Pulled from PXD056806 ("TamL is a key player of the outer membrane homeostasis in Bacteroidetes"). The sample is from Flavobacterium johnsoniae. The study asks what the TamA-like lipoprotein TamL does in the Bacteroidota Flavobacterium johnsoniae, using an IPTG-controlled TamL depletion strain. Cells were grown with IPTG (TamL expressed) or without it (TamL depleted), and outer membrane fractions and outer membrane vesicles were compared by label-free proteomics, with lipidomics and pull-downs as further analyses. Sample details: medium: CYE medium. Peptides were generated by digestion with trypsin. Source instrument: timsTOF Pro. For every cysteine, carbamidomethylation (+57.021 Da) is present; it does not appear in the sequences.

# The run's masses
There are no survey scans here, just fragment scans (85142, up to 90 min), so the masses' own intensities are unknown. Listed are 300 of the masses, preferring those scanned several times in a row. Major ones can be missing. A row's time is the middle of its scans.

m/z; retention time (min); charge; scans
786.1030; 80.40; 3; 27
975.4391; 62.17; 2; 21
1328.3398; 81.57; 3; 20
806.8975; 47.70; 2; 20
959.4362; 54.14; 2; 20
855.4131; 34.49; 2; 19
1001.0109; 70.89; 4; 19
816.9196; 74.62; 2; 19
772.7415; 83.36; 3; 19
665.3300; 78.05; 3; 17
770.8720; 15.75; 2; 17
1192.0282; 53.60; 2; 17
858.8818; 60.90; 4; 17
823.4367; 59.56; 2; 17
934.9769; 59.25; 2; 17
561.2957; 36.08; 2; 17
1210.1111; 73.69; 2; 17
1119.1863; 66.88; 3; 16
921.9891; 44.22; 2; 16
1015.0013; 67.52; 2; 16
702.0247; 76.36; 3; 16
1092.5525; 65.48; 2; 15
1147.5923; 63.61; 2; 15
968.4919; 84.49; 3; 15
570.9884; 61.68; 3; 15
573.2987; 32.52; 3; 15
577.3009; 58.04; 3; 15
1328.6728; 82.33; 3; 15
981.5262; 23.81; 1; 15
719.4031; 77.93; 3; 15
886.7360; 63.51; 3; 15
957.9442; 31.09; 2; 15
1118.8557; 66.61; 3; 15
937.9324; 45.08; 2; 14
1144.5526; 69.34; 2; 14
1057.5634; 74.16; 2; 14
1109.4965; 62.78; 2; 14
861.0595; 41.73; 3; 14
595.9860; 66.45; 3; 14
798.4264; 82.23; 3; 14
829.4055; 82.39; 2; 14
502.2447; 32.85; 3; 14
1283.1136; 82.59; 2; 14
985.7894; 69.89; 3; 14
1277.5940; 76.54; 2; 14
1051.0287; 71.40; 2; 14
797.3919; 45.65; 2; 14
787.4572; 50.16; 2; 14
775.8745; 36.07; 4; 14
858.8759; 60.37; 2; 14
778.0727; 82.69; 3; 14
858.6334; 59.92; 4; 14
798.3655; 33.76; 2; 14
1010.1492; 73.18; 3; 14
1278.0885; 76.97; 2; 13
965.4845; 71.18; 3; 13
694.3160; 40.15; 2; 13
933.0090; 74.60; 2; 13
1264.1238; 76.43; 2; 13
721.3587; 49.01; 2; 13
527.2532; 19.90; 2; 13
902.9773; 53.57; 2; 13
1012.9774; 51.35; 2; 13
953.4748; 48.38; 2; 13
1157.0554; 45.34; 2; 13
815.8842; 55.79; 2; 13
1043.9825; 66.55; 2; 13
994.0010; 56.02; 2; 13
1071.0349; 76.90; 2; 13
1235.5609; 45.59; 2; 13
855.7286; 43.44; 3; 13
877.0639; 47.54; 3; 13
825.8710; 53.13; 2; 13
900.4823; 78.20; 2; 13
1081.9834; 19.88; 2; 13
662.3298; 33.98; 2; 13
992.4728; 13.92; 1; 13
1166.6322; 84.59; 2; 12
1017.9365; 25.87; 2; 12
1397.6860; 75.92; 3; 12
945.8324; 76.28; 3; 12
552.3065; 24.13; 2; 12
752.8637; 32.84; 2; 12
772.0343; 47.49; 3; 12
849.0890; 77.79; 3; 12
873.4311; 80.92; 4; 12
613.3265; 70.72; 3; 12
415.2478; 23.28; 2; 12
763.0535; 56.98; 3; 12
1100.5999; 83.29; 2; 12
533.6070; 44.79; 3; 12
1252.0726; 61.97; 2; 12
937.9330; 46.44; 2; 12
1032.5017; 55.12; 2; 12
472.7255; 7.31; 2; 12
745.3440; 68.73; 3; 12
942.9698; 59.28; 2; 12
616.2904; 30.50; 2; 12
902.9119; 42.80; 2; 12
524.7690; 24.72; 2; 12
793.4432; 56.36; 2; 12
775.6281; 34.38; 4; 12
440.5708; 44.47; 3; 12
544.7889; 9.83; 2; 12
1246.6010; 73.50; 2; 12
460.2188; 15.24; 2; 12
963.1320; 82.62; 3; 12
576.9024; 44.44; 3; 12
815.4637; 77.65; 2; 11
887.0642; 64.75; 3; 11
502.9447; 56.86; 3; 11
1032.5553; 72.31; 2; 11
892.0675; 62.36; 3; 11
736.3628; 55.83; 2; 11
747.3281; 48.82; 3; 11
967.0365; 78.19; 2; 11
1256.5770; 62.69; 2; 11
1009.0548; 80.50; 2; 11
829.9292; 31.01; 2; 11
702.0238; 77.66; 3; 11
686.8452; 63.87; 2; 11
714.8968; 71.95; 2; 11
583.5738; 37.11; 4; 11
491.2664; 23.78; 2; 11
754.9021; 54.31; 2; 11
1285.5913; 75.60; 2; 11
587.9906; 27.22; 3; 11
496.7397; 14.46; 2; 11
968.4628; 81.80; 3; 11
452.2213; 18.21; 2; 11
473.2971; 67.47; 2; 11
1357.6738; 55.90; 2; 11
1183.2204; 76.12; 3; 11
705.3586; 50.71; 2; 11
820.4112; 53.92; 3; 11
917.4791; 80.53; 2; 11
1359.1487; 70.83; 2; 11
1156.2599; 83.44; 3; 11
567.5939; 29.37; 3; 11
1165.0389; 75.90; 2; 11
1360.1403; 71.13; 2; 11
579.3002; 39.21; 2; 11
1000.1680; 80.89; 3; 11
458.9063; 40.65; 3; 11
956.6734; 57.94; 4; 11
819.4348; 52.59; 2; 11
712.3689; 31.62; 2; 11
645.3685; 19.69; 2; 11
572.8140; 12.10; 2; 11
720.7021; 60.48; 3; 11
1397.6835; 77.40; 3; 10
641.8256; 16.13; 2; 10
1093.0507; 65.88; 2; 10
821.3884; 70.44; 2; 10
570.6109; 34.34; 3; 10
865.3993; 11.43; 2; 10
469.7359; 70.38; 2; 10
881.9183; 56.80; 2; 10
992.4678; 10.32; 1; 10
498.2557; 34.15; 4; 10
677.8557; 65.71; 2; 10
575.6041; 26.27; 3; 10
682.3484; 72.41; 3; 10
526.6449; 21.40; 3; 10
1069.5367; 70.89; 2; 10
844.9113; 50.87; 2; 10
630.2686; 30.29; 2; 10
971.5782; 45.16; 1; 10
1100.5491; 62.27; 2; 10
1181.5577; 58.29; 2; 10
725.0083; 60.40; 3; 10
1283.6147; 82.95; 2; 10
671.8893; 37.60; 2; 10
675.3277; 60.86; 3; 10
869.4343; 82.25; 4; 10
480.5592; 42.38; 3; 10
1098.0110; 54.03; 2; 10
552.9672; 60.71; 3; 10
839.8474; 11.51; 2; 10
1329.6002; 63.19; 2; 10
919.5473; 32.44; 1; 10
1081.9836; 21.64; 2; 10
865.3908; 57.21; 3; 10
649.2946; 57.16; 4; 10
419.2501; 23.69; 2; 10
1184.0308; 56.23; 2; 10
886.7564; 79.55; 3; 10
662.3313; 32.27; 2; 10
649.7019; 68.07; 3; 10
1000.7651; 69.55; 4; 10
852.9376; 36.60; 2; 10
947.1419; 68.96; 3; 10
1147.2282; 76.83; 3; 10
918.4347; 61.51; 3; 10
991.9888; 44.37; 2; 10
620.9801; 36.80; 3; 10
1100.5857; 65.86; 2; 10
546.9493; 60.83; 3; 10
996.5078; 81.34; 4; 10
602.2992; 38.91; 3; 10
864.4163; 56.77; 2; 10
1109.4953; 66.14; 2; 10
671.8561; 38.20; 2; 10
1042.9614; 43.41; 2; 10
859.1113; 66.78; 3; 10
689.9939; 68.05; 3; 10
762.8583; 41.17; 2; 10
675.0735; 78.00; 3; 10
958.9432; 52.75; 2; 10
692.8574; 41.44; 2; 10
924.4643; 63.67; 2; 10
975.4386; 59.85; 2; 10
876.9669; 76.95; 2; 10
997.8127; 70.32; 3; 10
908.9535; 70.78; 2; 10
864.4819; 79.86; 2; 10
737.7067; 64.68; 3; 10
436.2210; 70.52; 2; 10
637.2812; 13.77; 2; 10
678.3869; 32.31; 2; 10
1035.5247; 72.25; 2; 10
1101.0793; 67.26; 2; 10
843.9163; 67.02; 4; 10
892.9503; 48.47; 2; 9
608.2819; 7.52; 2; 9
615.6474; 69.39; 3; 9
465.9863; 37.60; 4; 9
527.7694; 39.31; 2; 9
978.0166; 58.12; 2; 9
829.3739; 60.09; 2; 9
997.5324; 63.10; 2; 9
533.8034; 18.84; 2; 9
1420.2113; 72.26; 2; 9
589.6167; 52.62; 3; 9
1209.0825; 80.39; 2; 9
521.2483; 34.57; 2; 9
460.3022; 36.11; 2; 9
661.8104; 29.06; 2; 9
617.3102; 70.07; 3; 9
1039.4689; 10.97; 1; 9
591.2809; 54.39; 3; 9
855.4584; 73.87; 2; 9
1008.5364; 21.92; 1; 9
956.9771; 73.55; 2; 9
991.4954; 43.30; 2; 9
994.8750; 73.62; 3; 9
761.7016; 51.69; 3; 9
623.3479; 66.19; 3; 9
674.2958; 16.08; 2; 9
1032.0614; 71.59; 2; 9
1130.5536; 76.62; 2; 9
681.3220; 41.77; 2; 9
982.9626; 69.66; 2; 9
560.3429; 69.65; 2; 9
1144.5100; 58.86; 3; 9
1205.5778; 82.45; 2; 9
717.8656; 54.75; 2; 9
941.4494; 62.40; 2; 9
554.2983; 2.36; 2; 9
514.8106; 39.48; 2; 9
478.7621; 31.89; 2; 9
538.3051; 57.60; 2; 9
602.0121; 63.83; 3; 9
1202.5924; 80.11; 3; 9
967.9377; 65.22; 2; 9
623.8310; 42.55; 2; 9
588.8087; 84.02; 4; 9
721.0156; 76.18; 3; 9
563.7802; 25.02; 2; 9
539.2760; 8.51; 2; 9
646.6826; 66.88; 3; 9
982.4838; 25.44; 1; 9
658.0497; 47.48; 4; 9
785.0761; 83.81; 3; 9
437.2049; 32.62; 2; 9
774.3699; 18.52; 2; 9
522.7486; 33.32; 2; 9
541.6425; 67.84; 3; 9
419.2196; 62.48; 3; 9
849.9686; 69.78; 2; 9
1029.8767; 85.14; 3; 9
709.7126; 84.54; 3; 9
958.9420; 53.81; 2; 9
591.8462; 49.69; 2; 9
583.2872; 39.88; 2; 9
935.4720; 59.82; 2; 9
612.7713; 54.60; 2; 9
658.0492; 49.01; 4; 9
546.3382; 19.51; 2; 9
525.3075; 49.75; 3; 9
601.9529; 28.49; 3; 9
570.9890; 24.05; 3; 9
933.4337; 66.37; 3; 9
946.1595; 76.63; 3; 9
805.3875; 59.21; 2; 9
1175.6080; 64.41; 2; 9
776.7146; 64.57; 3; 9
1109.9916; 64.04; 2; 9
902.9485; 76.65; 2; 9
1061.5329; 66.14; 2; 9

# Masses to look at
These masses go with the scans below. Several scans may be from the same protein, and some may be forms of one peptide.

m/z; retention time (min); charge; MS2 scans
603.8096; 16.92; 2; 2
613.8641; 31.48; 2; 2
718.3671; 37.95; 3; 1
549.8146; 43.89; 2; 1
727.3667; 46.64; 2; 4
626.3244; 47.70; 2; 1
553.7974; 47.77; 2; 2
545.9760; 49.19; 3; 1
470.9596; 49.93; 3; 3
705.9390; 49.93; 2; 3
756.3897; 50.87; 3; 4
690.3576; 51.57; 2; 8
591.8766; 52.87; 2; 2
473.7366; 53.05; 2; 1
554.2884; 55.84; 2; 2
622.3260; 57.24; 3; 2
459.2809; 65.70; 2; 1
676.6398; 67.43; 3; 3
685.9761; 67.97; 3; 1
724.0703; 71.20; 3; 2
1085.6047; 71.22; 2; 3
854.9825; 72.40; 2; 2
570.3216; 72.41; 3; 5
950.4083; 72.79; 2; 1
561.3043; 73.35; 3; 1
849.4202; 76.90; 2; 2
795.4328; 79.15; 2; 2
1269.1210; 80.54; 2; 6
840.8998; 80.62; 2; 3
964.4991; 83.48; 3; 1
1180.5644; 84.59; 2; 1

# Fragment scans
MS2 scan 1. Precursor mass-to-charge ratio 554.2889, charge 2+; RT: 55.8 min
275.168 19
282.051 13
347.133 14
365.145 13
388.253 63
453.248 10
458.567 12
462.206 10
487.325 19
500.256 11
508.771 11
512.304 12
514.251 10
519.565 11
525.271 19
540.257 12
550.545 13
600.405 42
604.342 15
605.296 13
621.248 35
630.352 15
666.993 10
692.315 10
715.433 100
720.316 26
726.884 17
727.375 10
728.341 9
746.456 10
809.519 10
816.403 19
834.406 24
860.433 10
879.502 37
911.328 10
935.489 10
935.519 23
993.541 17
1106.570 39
Assigned peaks: y(3) at 275.168, y(4) at 388.253, y(5) at 487.325, y(6) at 600.405, b(6) at 621.248, y(7) at 715.433, b(7) at 720.316, y(9) at 935.519
Peptide matches:
  N(+0.98)GGYDLVIAGK: high, 98%

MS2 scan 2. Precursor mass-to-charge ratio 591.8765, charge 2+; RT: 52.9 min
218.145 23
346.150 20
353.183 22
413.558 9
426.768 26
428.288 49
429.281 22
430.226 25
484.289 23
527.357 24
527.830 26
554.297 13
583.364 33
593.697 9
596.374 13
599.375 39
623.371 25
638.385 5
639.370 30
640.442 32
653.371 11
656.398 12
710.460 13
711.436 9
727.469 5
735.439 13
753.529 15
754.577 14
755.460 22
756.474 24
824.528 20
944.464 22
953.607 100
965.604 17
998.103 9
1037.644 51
Assigned peaks: b(8)++ at 426.768, y(4) at 428.288, b(4) at 430.226, y(5) at 527.357, y(10)++ at 527.830, prec-NH3++ at 583.364, b(6)-H2O at 638.385, b(6)-NH3 at 639.370, y(6) at 640.442, b(6) at 656.398, a(7) at 727.469, y(7) at 753.529, b(7) at 755.460, y(9) at 953.607, b(9) at 965.604
Peptide matches:
  KTAELLVPLAK: high, 99%

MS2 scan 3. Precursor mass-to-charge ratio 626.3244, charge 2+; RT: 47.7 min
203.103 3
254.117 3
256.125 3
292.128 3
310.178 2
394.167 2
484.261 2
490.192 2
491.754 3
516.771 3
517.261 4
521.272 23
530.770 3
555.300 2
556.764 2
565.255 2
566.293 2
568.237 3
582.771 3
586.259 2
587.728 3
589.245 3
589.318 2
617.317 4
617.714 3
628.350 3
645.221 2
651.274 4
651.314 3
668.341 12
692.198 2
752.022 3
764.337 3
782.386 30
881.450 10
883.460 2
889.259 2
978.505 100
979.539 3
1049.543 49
Assigned peaks: b(2) at 203.103, y(2) at 310.178, y(4) at 521.272, b(6)-H2O at 566.293, prec-H2O++ at 617.317, y(5)-NH3 at 651.314, y(5) at 668.341, y(6) at 782.386, y(7) at 881.450, y(8) at 978.505, y(9) at 1049.543
Peptide matches:
  TTAPVNFPNYK: high, 99%

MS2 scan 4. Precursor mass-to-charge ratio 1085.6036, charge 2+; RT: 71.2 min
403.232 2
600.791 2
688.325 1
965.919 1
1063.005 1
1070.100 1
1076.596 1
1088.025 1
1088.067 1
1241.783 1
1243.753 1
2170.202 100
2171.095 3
Assigned peaks: y(4) at 403.232, b(12)-H2O++ at 600.791, prec-H2O++ at 1076.596, prec at 2170.202
Peptide matches:
  EIDGGKETVSTTLPLIIGAQK: low, 60%

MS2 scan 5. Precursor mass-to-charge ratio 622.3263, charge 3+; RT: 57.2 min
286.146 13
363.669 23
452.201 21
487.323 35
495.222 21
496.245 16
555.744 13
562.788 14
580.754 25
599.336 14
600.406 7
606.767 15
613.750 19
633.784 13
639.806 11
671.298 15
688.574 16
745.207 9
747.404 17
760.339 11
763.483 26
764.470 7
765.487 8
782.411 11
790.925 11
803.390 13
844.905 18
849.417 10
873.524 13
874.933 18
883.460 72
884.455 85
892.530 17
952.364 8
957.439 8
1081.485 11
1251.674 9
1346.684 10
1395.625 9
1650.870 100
Assigned peaks: y(4) at 487.323, y(5) at 600.406, b(14)++ at 803.390, y(15)-NH3++ at 874.933, y(15)++ at 883.460, y(14) at 1650.870
Peptide matches:
  VDASDKETQQYINLIK: fairly high, 90%

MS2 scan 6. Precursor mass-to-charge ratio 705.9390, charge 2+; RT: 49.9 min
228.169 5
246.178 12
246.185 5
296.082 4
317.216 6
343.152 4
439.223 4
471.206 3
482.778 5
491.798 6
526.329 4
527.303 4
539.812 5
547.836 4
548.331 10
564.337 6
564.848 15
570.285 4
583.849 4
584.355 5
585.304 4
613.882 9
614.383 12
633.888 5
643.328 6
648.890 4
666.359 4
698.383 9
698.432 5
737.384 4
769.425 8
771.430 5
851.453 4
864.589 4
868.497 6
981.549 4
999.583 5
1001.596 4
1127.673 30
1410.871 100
Assigned peaks: y(2)-H2O at 228.169, y(2) at 246.178, y(3) at 317.216, b(9)-NH3++ at 482.778, b(5) at 526.329, b(10)++ at 547.836, y(10)++ at 564.337, y(11)++ at 613.882, y(11)++ M+1 at 614.383, b(7) at 769.425, b(8)-NH3 at 851.453, b(8) at 868.497, y(9) at 999.583, y(10) at 1127.673, prec at 1410.871
Peptide matches:
  ALVKNNEVLIAVK: high, 99%

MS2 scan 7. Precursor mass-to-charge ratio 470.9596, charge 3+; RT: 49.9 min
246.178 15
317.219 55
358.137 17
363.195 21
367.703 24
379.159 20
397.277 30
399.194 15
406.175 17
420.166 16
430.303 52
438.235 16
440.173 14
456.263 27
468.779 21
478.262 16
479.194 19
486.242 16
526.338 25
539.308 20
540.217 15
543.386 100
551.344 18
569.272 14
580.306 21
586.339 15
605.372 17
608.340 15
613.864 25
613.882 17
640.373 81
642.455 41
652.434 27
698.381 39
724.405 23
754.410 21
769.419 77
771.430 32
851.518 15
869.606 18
The same neutral mass as scan 6, in a different charge state and at about the same time. The peaks in common include scan 6's b(5), b(7), y(2), y(3) and y(11)++.
Assigned peaks: y(2) at 246.178, y(3) at 317.219, int(NNE) at 358.137, y(4) at 430.303, b(5) at 526.338, y(5) at 543.386, y(11)-NH3++ at 605.372, y(11)++ at 613.882, b(6) at 640.373, y(6) at 642.455, b(7) at 769.419
Peptide matches:
  ALVKNNEVLIAVK: high, 99%

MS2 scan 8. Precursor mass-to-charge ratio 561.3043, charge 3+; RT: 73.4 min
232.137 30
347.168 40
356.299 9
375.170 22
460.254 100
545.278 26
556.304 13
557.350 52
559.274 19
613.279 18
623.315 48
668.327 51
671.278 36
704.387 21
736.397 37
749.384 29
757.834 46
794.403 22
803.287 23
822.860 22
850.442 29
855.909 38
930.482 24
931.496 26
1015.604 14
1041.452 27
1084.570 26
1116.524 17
Assigned peaks: y(2) at 232.137, y(3) at 347.168, y(4) at 460.254, b(5) at 557.350, y(5) at 623.315, y(6) at 736.397, y(7) at 850.442
Peptide matches:
  KLFPAFQNLYLDGR: high, 99%

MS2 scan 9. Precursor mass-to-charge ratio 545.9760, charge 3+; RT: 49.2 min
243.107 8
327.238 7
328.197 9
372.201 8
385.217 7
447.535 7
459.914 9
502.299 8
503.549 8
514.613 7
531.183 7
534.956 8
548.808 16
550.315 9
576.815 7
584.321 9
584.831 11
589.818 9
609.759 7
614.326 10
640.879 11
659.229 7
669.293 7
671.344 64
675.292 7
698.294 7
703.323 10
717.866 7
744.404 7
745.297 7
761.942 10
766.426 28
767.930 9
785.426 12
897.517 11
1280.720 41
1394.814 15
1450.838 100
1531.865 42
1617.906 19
Assigned peaks: b(3) at 243.107, y(10)++ at 548.808, y(11)++ at 584.321, y(5) at 614.326, y(12)++ at 640.879, y(6) at 671.344, y(7)-H2O at 766.426, y(8) at 897.517, y(12) at 1280.720, y(14) at 1450.838
Peptide matches:
  NAGILAAQIIGSHDKK: high, 99%

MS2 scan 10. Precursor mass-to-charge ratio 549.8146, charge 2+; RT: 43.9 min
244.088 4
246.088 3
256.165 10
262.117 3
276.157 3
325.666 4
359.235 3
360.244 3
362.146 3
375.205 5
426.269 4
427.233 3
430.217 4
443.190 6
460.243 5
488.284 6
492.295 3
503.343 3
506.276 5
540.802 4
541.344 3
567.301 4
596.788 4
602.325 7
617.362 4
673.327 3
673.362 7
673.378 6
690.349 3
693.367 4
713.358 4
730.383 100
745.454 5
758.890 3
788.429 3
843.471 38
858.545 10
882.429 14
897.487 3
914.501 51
Assigned peaks: b(3) at 256.165, y(3) at 359.235, b(5) at 426.269, y(4) at 488.284, prec-H2O++ at 540.802, y(5) at 602.325, y(6) at 673.362, y(7)-NH3 at 713.358, y(7) at 730.383, y(8) at 843.471, y(9)-NH3 at 897.487, y(9) at 914.501
Peptide matches:
  ALAIGANEAIR: high, 99%

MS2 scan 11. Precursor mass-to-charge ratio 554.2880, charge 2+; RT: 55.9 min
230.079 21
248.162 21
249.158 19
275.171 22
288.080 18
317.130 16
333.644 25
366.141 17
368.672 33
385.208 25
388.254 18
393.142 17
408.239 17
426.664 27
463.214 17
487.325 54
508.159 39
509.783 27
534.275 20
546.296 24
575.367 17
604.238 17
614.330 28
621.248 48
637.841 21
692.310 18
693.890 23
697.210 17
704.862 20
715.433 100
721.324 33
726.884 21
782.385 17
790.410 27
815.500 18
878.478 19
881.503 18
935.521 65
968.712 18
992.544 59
The same precursor as scan 1 and at about the same time. The peaks in common include that scan's b(6), y(3), y(4), y(5), y(7) and y(9).
Assigned peaks: b(3) at 230.079, y(3) at 275.171, y(4) at 388.254, b(4) at 393.142, y(5) at 487.325, b(5) at 508.159, b(6) at 621.248, y(7) at 715.433, y(9) at 935.521, y(10) at 992.544
Peptide matches:
  N(+0.98)GGYDLVIAGK: high, 99%

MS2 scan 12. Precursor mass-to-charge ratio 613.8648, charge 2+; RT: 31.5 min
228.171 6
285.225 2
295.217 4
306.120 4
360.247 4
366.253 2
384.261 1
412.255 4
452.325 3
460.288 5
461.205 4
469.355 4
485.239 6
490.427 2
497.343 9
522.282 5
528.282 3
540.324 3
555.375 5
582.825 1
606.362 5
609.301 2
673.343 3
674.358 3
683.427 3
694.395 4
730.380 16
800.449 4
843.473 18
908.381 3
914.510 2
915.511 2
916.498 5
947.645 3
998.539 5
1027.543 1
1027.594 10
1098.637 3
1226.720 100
Against scan 10, this peptide measures about 128.10 Da heavier. The peaks in common include scan 10's y(7), y(8) and y(9). Moved by the same mass: that scan's b(3) to 384.261 (b(4) here).
Assigned peaks: a(3) at 285.225, b(3)-H2O at 295.217, b(4)-H2O at 366.253, b(4) at 384.261, a(5) at 469.355, b(5) at 497.343, y(7) at 730.380, y(8) at 843.473, y(9) at 914.510, y(10) at 1027.594, y(11) at 1098.637, prec at 1226.720
Peptide matches:
  KALAIGANEAIR: fairly high, 90%

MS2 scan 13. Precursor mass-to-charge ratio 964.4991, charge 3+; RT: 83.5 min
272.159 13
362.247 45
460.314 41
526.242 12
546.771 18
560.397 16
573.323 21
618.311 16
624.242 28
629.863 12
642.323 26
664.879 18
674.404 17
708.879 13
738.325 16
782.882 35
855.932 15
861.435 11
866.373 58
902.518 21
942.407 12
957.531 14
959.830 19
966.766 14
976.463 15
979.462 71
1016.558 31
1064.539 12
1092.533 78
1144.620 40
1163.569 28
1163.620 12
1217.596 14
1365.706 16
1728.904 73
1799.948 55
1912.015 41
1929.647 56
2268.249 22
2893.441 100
Assigned peaks: int(SAL) at 272.159, y(4) at 460.314, b(6) at 624.242, y(12)++ at 664.879, y(6) at 674.404, b(8) at 866.373, y(8) at 902.518, b(9) at 979.462, y(9) at 1016.558, a(10) at 1064.539, b(10) at 1092.533, y(10) at 1144.620, b(11) at 1163.569, b(12)-NH3 at 1217.596, y(25)-NH3++ at 1365.706, y(16) at 1728.904, y(17) at 1799.948, y(21) at 2268.249
Peptide matches:
  SGMANYLEIIAAQNSALQNDLDVVTIK: fairly high, 90%

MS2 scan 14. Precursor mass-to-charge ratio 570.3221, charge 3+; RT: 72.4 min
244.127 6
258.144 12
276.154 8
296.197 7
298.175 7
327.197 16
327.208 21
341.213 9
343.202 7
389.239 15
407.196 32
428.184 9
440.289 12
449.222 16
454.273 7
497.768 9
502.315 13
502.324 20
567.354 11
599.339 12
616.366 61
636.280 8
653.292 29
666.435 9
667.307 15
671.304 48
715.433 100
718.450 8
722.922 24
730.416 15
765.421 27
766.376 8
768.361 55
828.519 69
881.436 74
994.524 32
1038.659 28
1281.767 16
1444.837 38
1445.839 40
Assigned peaks: int(KD) at 244.127, y(2)-H2O at 258.144, y(2) at 276.154, y(3) at 389.239, b(3) at 428.184, int(LLVN) at 440.289, b(8)++ at 497.768, y(4) at 502.324, y(5)-NH3 at 599.339, y(5) at 616.366, b(5)-H2O at 653.292, b(5) at 671.304, y(6) at 715.433, y(12)++ at 722.922, b(6) at 768.361, y(7) at 828.519, b(7) at 881.436, b(8) at 994.524, y(9) at 1038.659, y(11) at 1281.767, y(12) at 1444.837, y(12) M+1 at 1445.839
Peptide matches:
  TYYKDPLLVNLIEK: high, 99%

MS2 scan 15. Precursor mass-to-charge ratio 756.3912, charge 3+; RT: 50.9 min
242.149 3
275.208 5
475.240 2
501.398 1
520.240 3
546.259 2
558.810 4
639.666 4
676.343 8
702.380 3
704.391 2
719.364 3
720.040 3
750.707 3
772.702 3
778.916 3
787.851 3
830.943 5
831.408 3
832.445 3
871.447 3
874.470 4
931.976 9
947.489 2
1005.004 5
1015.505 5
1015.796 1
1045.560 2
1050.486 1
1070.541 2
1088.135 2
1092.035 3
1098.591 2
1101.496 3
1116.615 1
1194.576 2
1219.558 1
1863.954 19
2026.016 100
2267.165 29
Assigned peaks: b(2) at 242.149, y(2) at 275.208, b(4) at 520.240, y(10)++ at 558.810, y(13)++ at 702.380, y(6) at 704.391, prec-NH3+++ at 750.707, y(16)++ at 830.943, y(7) at 832.445, y(17)++ at 874.470, y(18)++ at 931.976, y(19)-NH3++ at 1005.004, y(9) at 1045.560, y(10)-H2O at 1098.591, y(10) at 1116.615, y(19) at 2026.016, prec at 2267.165
Peptide matches:
  LQYN(+0.98)SGSISSLAVNQTEAQKK: high, 99%

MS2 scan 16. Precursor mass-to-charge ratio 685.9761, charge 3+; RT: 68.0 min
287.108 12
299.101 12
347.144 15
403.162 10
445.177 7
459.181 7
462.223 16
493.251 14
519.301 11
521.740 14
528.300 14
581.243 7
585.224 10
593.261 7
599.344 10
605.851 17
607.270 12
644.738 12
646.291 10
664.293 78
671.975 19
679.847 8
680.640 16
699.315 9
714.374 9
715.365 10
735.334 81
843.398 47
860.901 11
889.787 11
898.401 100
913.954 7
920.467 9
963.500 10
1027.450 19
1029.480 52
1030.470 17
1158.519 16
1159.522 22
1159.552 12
Assigned peaks: int(EWE) at 445.177, y(4) at 462.223, y(5) at 593.261, b(5) at 599.344, y(10)++ at 607.270, y(6)-H2O at 646.291, y(6) at 664.293, b(6) at 714.374, y(7) at 735.334, b(7) at 843.398, y(8) at 898.401, y(9) at 1027.450, b(8) at 1029.480, b(9) at 1158.519
Peptide matches:
  RLPTMDEWEYAAMADEK: high, 99%

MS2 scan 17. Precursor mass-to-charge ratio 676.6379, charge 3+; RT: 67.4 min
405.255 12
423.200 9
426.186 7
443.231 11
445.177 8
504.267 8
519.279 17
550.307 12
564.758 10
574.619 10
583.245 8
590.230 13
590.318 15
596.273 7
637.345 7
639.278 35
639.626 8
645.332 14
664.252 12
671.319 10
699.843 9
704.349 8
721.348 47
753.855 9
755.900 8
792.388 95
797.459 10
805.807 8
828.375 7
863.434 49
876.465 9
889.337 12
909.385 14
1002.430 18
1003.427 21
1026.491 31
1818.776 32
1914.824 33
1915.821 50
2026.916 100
Assigned peaks: b(4) at 443.231, int(PTMD) at 445.177, y(4) at 519.279, y(5) at 590.318, y(11)++ at 671.319, y(6) at 721.348, y(7) at 792.388, y(8) at 863.434, y(15)++ at 909.385, b(8) at 1002.430, b(8) M+1 at 1003.427, y(9) at 1026.491, y(16) at 1914.824, y(16) M+1 at 1915.821
Peptide matches:
  LPTMDEWEYAAMADEKK: high, 99%

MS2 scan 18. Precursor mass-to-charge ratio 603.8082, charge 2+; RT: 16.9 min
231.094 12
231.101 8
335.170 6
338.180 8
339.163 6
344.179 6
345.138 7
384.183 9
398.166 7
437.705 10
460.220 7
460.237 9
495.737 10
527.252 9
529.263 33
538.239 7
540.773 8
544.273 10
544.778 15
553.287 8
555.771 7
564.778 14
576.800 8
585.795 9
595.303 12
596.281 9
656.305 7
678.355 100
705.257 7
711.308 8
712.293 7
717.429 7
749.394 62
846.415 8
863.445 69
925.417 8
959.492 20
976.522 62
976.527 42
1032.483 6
Assigned peaks: b(2) at 231.094, y(2) at 338.180, b(3) at 344.179, int(NAPD) at 398.166, b(5) at 529.263, y(9)-H2O++ at 544.273, y(9)-NH3++ at 544.778, y(9)++ at 553.287, prec-NH3++ at 595.303, y(5) at 678.355, y(6) at 749.394, y(7)-NH3 at 846.415, y(7) at 863.445, y(8)-NH3 at 959.492, y(8) at 976.522, b(9) at 1032.483
Peptide matches:
  TELNAPDKYR: high, 99%

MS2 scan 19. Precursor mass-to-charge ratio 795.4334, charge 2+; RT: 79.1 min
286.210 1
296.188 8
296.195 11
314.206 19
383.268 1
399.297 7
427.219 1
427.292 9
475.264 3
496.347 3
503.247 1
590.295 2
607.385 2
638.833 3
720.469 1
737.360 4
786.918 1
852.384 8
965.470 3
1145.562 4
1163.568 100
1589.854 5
Assigned peaks: a(3) at 286.210, b(3)-H2O at 296.195, b(3) at 314.206, a(4) at 399.297, int(PTLD) at 427.219, b(4) at 427.292, y(5) at 475.264, y(6) at 590.295, b(6)-H2O at 607.385, y(12)++ at 638.833, b(7)-H2O at 720.469, y(7) at 737.360, prec-NH3++ at 786.918, y(8) at 852.384, y(9) at 965.470, y(11)-H2O at 1145.562, y(11) at 1163.568, prec at 1589.854
Peptide matches:
  LSLLPTLDFDAAASR: high, 99%

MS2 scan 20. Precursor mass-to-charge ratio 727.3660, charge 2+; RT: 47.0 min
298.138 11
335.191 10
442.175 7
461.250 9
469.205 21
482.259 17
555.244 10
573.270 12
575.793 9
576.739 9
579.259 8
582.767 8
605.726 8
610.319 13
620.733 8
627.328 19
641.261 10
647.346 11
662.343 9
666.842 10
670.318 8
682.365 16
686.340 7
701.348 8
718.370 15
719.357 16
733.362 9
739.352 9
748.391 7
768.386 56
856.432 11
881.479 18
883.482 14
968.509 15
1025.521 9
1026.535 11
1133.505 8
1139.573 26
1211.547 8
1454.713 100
Assigned peaks: b(3)-NH3 at 298.138, y(3) at 335.191, b(5)-NH3 at 469.205, y(4) at 482.259, b(6)-H2O at 555.244, b(6) at 573.270, y(5) at 610.319, b(7) at 686.340, prec-H2O++ at 718.370, y(7) at 768.386, y(8) at 881.479, y(9) at 968.509, y(10) at 1025.521, y(11) at 1139.573
Peptide matches:
  NSLNGSLSAQFTSK: high, 99%

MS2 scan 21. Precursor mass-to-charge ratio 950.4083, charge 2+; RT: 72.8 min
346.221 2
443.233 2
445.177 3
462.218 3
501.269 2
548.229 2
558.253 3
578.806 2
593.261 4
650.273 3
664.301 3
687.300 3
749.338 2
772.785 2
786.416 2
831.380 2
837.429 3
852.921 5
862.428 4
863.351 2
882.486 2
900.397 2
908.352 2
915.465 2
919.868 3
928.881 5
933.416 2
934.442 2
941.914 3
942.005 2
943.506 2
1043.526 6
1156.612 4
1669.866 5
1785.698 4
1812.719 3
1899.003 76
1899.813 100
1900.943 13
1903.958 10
Compared with scan 17, this peptide measures about 128.09 Da lighter. The peaks in common include that scan's b(4). Shifted by that mass: scan 17's y(5) to 462.218 (y(4) here), y(6) to 593.261 (y(5) here), y(7) to 664.301 (y(6) here).
Assigned peaks: b(4) at 443.233, y(4) at 462.218, b(5) at 558.253, y(5) at 593.261, y(6) at 664.301, b(6) at 687.300, prec at 1899.813
Peptide matches:
  LPTMDEWEYAAMADEK: fairly high, 90%

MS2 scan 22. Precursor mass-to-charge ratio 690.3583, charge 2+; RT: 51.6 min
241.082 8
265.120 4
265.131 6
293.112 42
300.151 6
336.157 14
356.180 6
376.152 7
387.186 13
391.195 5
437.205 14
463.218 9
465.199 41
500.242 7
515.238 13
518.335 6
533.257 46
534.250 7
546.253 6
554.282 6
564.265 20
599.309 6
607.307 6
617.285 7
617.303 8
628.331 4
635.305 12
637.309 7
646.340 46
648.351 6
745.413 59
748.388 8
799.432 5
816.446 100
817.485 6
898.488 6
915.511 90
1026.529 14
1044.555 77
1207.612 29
Assigned peaks: int(YE-CO) at 265.120, int(YE) at 293.112, b(3) at 336.157, y(3)-NH3 at 387.186, a(4) at 437.205, int(AYEV) at 463.218, b(4) at 465.199, y(4)-H2O at 515.238, y(4) at 533.257, b(5)-H2O at 546.253, b(5) at 564.265, a(6) at 607.307, b(6)-H2O at 617.285, y(5)-H2O at 628.331, b(6) at 635.305, y(5) at 646.340, y(6) at 745.413, y(7)-NH3 at 799.432, y(7) at 816.446, y(8)-NH3 at 898.488, y(8) at 915.511, y(9) at 1044.555, y(10) at 1207.612
Peptide matches:
  TAYEVAVLEQEK: high, 99%

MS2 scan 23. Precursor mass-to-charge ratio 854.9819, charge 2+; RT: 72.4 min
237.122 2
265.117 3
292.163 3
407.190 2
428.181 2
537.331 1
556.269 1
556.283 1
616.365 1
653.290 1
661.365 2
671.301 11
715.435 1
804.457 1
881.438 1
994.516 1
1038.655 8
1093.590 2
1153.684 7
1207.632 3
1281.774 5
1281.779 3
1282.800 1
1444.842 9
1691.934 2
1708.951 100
Same neutral mass as scan 14, at another charge and at about the same time. Recurring here: that scan's b(5), b(7), b(8), y(5), y(6), y(9), y(11) and y(12).
Assigned peaks: a(2) at 237.122, b(2) at 265.117, int(YKD) at 407.190, b(3) at 428.181, b(4) at 556.283, y(5) at 616.365, b(5)-H2O at 653.290, b(5) at 671.301, y(6) at 715.435, y(13)++ at 804.457, b(7) at 881.438, b(8) at 994.516, y(9) at 1038.655, b(9) at 1093.590, y(10) at 1153.684, b(10) at 1207.632, y(11) at 1281.779, y(12) at 1444.842, prec at 1708.951
Peptide matches:
  TYYKDPLLVNLIEK: high, 99%

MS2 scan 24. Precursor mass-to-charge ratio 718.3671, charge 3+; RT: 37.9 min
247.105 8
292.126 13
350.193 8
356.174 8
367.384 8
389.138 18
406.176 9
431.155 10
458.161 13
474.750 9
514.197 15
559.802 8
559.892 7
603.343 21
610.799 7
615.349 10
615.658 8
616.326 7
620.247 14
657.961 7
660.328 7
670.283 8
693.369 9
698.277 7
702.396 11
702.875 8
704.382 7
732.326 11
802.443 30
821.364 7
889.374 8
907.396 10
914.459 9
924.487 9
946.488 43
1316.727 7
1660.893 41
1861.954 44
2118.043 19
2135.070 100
Assigned peaks: b(2) at 292.126, b(3)-NH3 at 389.138, b(3) at 406.176, y(5) at 603.343, y(11)++ at 615.349, y(13)-H2O++ at 693.369, y(6) at 704.382, b(7)-H2O at 732.326, y(15)++ at 802.443, b(9)-NH3 at 907.396, y(8) at 946.488, y(12) at 1316.727, y(16) at 1660.893, y(18) at 1861.954
Peptide matches:
  QYNSGSISSLAVNQTEAQKK: fairly high, 90%

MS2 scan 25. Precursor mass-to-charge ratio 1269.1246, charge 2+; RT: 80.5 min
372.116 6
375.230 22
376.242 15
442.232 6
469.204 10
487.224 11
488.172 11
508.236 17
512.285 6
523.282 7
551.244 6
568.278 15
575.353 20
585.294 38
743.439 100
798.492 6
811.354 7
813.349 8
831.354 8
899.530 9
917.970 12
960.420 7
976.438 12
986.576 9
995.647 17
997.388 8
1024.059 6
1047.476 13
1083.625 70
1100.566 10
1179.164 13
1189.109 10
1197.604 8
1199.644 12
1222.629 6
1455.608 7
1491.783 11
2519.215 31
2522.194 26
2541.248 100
Assigned peaks: y(3) at 375.230, int(LNVD) at 442.232, b(5)-NH3 at 469.204, b(6)-NH3 at 568.278, y(5) at 575.353, b(6) at 585.294, y(7) at 743.439, b(8)-H2O at 811.354, y(9) at 899.530, b(9) at 976.438, y(10) at 986.576, b(10) at 1047.476, y(11) at 1083.625
Peptide matches:
  SGNLNVDEFAFEMPSGVPASLLSR: fairly high, 90%

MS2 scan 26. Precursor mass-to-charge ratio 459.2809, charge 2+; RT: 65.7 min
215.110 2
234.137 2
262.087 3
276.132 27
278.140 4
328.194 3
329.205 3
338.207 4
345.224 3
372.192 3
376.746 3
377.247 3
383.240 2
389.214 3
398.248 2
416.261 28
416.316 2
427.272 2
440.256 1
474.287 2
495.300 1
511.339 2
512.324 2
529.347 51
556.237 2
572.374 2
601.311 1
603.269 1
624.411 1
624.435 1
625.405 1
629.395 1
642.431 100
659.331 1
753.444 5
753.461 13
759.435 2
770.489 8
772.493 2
Assigned peaks: y(2)-NH3 at 215.110, b(2) at 276.132, y(3)-NH3 at 328.194, y(3) at 345.224, b(3)-NH3 at 372.192, b(3) at 389.214, y(4)-H2O at 398.248, y(4) at 416.261, y(5)-NH3 at 512.324, y(5) at 529.347, y(6)-NH3 at 625.405, y(6) at 642.431, y(7)-NH3 at 753.461, y(7) at 770.489
Peptide matches:
  FQIIALGR: high, 99%

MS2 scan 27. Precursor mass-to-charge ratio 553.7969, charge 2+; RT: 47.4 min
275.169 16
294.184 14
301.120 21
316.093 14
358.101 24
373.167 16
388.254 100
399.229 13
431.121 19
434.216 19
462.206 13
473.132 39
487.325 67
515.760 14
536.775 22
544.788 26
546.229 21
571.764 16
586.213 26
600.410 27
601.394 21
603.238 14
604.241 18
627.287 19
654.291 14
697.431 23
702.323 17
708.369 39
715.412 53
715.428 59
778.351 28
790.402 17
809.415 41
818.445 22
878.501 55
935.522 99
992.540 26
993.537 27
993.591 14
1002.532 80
Against scan 11, this peptide measures about 0.98 Da lighter. Recurring here: that scan's y(3), y(4), y(5), y(7), y(9) and y(10).
Assigned peaks: y(3) at 275.169, y(4) at 388.254, y(5) at 487.325, prec-H2O++ at 544.788, y(6) at 600.410, b(6)-NH3 at 603.238, y(7)-H2O at 697.431, y(7) at 715.428, y(8) at 878.501, y(9) at 935.522, y(10) at 992.540, y(10) M+1 at 993.537
Peptide matches:
  NGGYDLVIAGK: high, 99%

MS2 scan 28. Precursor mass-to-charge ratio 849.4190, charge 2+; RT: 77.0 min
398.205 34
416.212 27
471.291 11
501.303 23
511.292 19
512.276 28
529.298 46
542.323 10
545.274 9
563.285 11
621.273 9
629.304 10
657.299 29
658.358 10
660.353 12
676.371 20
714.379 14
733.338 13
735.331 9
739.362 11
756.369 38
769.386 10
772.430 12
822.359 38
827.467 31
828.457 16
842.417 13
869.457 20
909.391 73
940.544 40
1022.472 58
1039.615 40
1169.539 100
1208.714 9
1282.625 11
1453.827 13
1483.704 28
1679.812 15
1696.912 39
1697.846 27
Assigned peaks: b(4)-H2O at 398.205, b(4) at 416.212, a(5) at 501.303, b(5)-H2O at 511.292, b(5)-NH3 at 512.276, b(5) at 529.298, y(4) at 621.273, b(6)-H2O at 658.358, b(6) at 676.371, y(12)-H2O++ at 733.338, y(5) at 735.331, b(7)-NH3 at 772.430, y(6) at 822.359, y(7) at 909.391, y(8) at 1022.472, y(9) at 1169.539, y(10) at 1282.625, y(12) at 1483.704
Peptide matches:
  TISNIFLSSNWMER: high, 99%
Probable second peptide in the scan: AGDWGGLVILGDAPINK (2+), giving y(4) at 471.291, b(7) at 657.299, y(7) at 714.379, b(8) at 756.369, y(8) at 827.467, b(9) at 869.457, y(9) at 940.544, y(10) at 1039.615

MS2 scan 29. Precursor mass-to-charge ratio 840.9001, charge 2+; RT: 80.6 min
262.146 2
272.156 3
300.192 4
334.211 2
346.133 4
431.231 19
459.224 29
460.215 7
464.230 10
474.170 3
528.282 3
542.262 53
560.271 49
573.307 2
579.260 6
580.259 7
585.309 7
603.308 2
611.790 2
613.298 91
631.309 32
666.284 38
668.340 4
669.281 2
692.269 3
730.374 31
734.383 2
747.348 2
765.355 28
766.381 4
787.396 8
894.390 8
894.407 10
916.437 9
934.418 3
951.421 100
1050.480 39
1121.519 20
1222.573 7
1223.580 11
Assigned peaks: a(4) at 431.231, b(4) at 459.224, y(4) at 464.230, b(5)-H2O at 542.262, b(5) at 560.271, y(5) at 579.260, y(12)++ at 611.790, b(6)-H2O at 613.298, b(6) at 631.309, y(6) at 666.284, y(13)++ at 668.340, b(7) at 730.374, y(7)-H2O at 747.348, y(7) at 765.355, b(8) at 787.396, y(8) at 894.407, b(9) at 916.437, y(9) at 951.421, y(10) at 1050.480, y(11) at 1121.519, y(12) at 1222.573
Peptide matches:
  (-17.03)-QSFITAVGEVSDAMSR: high, 99%

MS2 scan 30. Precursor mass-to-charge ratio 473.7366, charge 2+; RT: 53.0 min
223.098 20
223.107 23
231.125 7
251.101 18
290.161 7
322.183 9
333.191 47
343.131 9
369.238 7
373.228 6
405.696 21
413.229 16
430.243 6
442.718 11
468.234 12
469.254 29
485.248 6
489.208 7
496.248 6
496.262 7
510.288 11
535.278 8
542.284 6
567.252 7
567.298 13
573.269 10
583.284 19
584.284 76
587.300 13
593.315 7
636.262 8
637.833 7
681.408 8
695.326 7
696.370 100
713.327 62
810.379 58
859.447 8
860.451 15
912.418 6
Assigned peaks: a(2) at 223.107, b(2) at 251.101, y(2) at 333.191, y(3) at 496.262, y(4) at 583.284, y(5) at 696.370, y(6) at 859.447
Peptide matches:
  SYLSYWK: high, 99%
Probable second peptide in the scan: FKHPTPEDFFR (3+), giving b(3) at 413.229, y(3) at 469.254, y(4) at 584.284, y(5) at 713.327, y(6) at 810.379

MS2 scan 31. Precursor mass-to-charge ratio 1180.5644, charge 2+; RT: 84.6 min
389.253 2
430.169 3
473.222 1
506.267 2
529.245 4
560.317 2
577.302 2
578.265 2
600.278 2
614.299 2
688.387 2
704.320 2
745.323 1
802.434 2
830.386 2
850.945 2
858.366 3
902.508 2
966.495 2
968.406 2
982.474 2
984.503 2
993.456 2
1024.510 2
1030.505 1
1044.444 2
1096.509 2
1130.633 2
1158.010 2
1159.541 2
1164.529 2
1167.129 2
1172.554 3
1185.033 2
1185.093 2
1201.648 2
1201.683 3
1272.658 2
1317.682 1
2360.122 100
Assigned peaks: b(3) at 430.169, b(4) at 529.245, y(4) at 560.317, y(5) at 688.387, b(7) at 858.366, y(7) at 902.508, b(8) at 1044.444, y(9) at 1130.633, y(10) at 1201.648, prec at 2360.122
Peptide matches:
  WDQVEEAWDAIDTIQQVWK: fairly high, 90%

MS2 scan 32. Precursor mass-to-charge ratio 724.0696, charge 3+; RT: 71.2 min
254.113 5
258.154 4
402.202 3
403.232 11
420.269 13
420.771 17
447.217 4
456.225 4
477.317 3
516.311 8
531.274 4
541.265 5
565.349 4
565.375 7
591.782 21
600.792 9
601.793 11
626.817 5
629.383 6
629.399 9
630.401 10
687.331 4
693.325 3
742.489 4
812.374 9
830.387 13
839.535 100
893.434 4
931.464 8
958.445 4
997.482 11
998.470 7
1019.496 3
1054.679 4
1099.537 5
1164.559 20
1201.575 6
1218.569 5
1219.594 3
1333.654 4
Assigned peaks: y(4) at 403.232, y(8)++ at 420.269, b(9)-H2O++ at 456.225, y(5) at 516.311, b(12)-H2O++ at 600.792, y(6) at 629.399, y(7) at 742.489, b(8)-H2O at 812.374, b(8) at 830.387, y(8) at 839.535, b(10)-H2O at 998.470, b(11)-H2O at 1099.537, b(12)-NH3 at 1201.575, b(12) at 1218.569
Peptide matches:
  EIDGGKETVSTTLPLIIGAQK: fairly high, 90%

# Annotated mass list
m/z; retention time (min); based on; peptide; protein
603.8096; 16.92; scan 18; TELNAPDKYR; RND efflux system, outer membrane lipoprotein, NodT family (A5FEY6)
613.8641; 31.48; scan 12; KALAIGANEAIR; Electron transfer flavoprotein subunit beta (A5FJW1)
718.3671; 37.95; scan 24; QYNSGSISSLAVNQTEAQKK; RND efflux system, outer membrane lipoprotein, NodT family (A5FEY6)
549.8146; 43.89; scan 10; ALAIGANEAIR; Electron transfer flavoprotein subunit beta (A5FJW1)
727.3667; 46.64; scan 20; NSLNGSLSAQFTSK; RND efflux system, outer membrane lipoprotein, NodT family (A5FEY6)
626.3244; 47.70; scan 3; TTAPVNFPNYK; zwf
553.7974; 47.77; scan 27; NGGYDLVIAGK; Electron transfer flavoprotein subunit beta (A5FJW1)
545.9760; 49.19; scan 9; NAGILAAQIIGSHDKK; purE
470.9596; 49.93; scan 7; ALVKNNEVLIAVK; RND efflux system, outer membrane lipoprotein, NodT family (A5FEY6)
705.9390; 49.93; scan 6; ALVKNNEVLIAVK; RND efflux system, outer membrane lipoprotein, NodT family (A5FEY6)
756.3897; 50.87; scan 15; LQYN(+0.98)SGSISSLAVNQTEAQKK; RND efflux system, outer membrane lipoprotein, NodT family (A5FEY6)
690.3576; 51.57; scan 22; TAYEVAVLEQEK; RND efflux system, outer membrane lipoprotein, NodT family (A5FEY6)
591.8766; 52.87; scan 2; KTAELLVPLAK; RND efflux system, outer membrane lipoprotein, NodT family (A5FEY6)
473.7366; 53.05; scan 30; SYLSYWK; Formylglycine-generating enzyme, required for sulfatase activity, contains SUMF1/FGE domain (A0A1M5NXV8)
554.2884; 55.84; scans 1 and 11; N(+0.98)GGYDLVIAGK; Electron transfer flavoprotein subunit beta (A5FJW1)
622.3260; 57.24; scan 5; VDASDKETQQYINLIK; DUF4252 domain-containing protein (A0A1M5KHI1)
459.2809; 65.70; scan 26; FQIIALGR; zwf
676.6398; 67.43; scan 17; LPTMDEWEYAAMADEKK; Formylglycine-generating enzyme, required for sulfatase activity, contains SUMF1/FGE domain (A0A1M5NXV8)
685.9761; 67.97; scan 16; RLPTMDEWEYAAMADEK; Formylglycine-generating enzyme, required for sulfatase activity, contains SUMF1/FGE domain (A0A1M5NXV8)
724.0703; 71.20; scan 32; EIDGGKETVSTTLPLIIGAQK; Electron transfer flavoprotein subunit beta (A5FJW1)
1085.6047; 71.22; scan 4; EIDGGKETVSTTLPLIIGAQK (uncertain); Electron transfer flavoprotein subunit beta (A5FJW1), if the peptide is right
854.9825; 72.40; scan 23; TYYKDPLLVNLIEK; RND efflux system, outer membrane lipoprotein, NodT family (A5FEY6)
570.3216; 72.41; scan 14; TYYKDPLLVNLIEK; RND efflux system, outer membrane lipoprotein, NodT family (A5FEY6)
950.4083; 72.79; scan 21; LPTMDEWEYAAMADEK; Formylglycine-generating enzyme, required for sulfatase activity, contains SUMF1/FGE domain (A0A1M5NXV8)
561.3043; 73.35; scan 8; KLFPAFQNLYLDGR; zwf
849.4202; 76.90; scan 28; TISNIFLSSNWMER; nuoC
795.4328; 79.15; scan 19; LSLLPTLDFDAAASR; RND efflux system, outer membrane lipoprotein, NodT family (A5FEY6)
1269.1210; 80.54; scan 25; SGNLNVDEFAFEMPSGVPASLLSR; RND efflux system, outer membrane lipoprotein, NodT family (A5FEY6)
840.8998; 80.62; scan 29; (-17.03)-QSFITAVGEVSDAMSR; RND efflux system, outer membrane lipoprotein, NodT family (A5FEY6)
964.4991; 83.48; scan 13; SGMANYLEIIAAQNSALQNDLDVVTIK; RND efflux system, outer membrane lipoprotein, NodT family (A5FEY6)
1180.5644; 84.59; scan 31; WDQVEEAWDAIDTIQQVWK; zwf

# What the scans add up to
- Scans 1, 10, 11, 12, 27 and 32: 4 peptides of Electron transfer flavoprotein subunit beta (Fjoh_1474, A5FJW1). These scans cover residues 73-84, 105-115 and 156-176 of its 248 residues. Scan 4 may belong here too.
- Scans 2, 6, 7, 13, 14, 15, 18, 19, 20, 22, 23, 24, 25 and 29: 12 peptides of RND efflux system, outer membrane lipoprotein, NodT family (Fjoh_3226, A5FEY6). These scans cover residues 29-38, 54-80, 94-108, 114-127, 211-241, 265-288, 360-371, 378-393 and 424-450 of its 469 residues.
- Scans 3, 8, 26 and 31: 4 peptides of Glucose-6-phosphate 1-dehydrogenase (zwf, A5FAH4). These scans cover residues 25-38, 43-50 and 444-473 of its 509 residues.
- Scans 16, 17, 21 and 30: 4 peptides of Formylglycine-generating enzyme, required for sulfatase activity, contains SUMF1/FGE domain (SAMN05444388_105163, A0A1M5NXV8). These scans cover residues 85-91 and 123-140 of its 258 residues.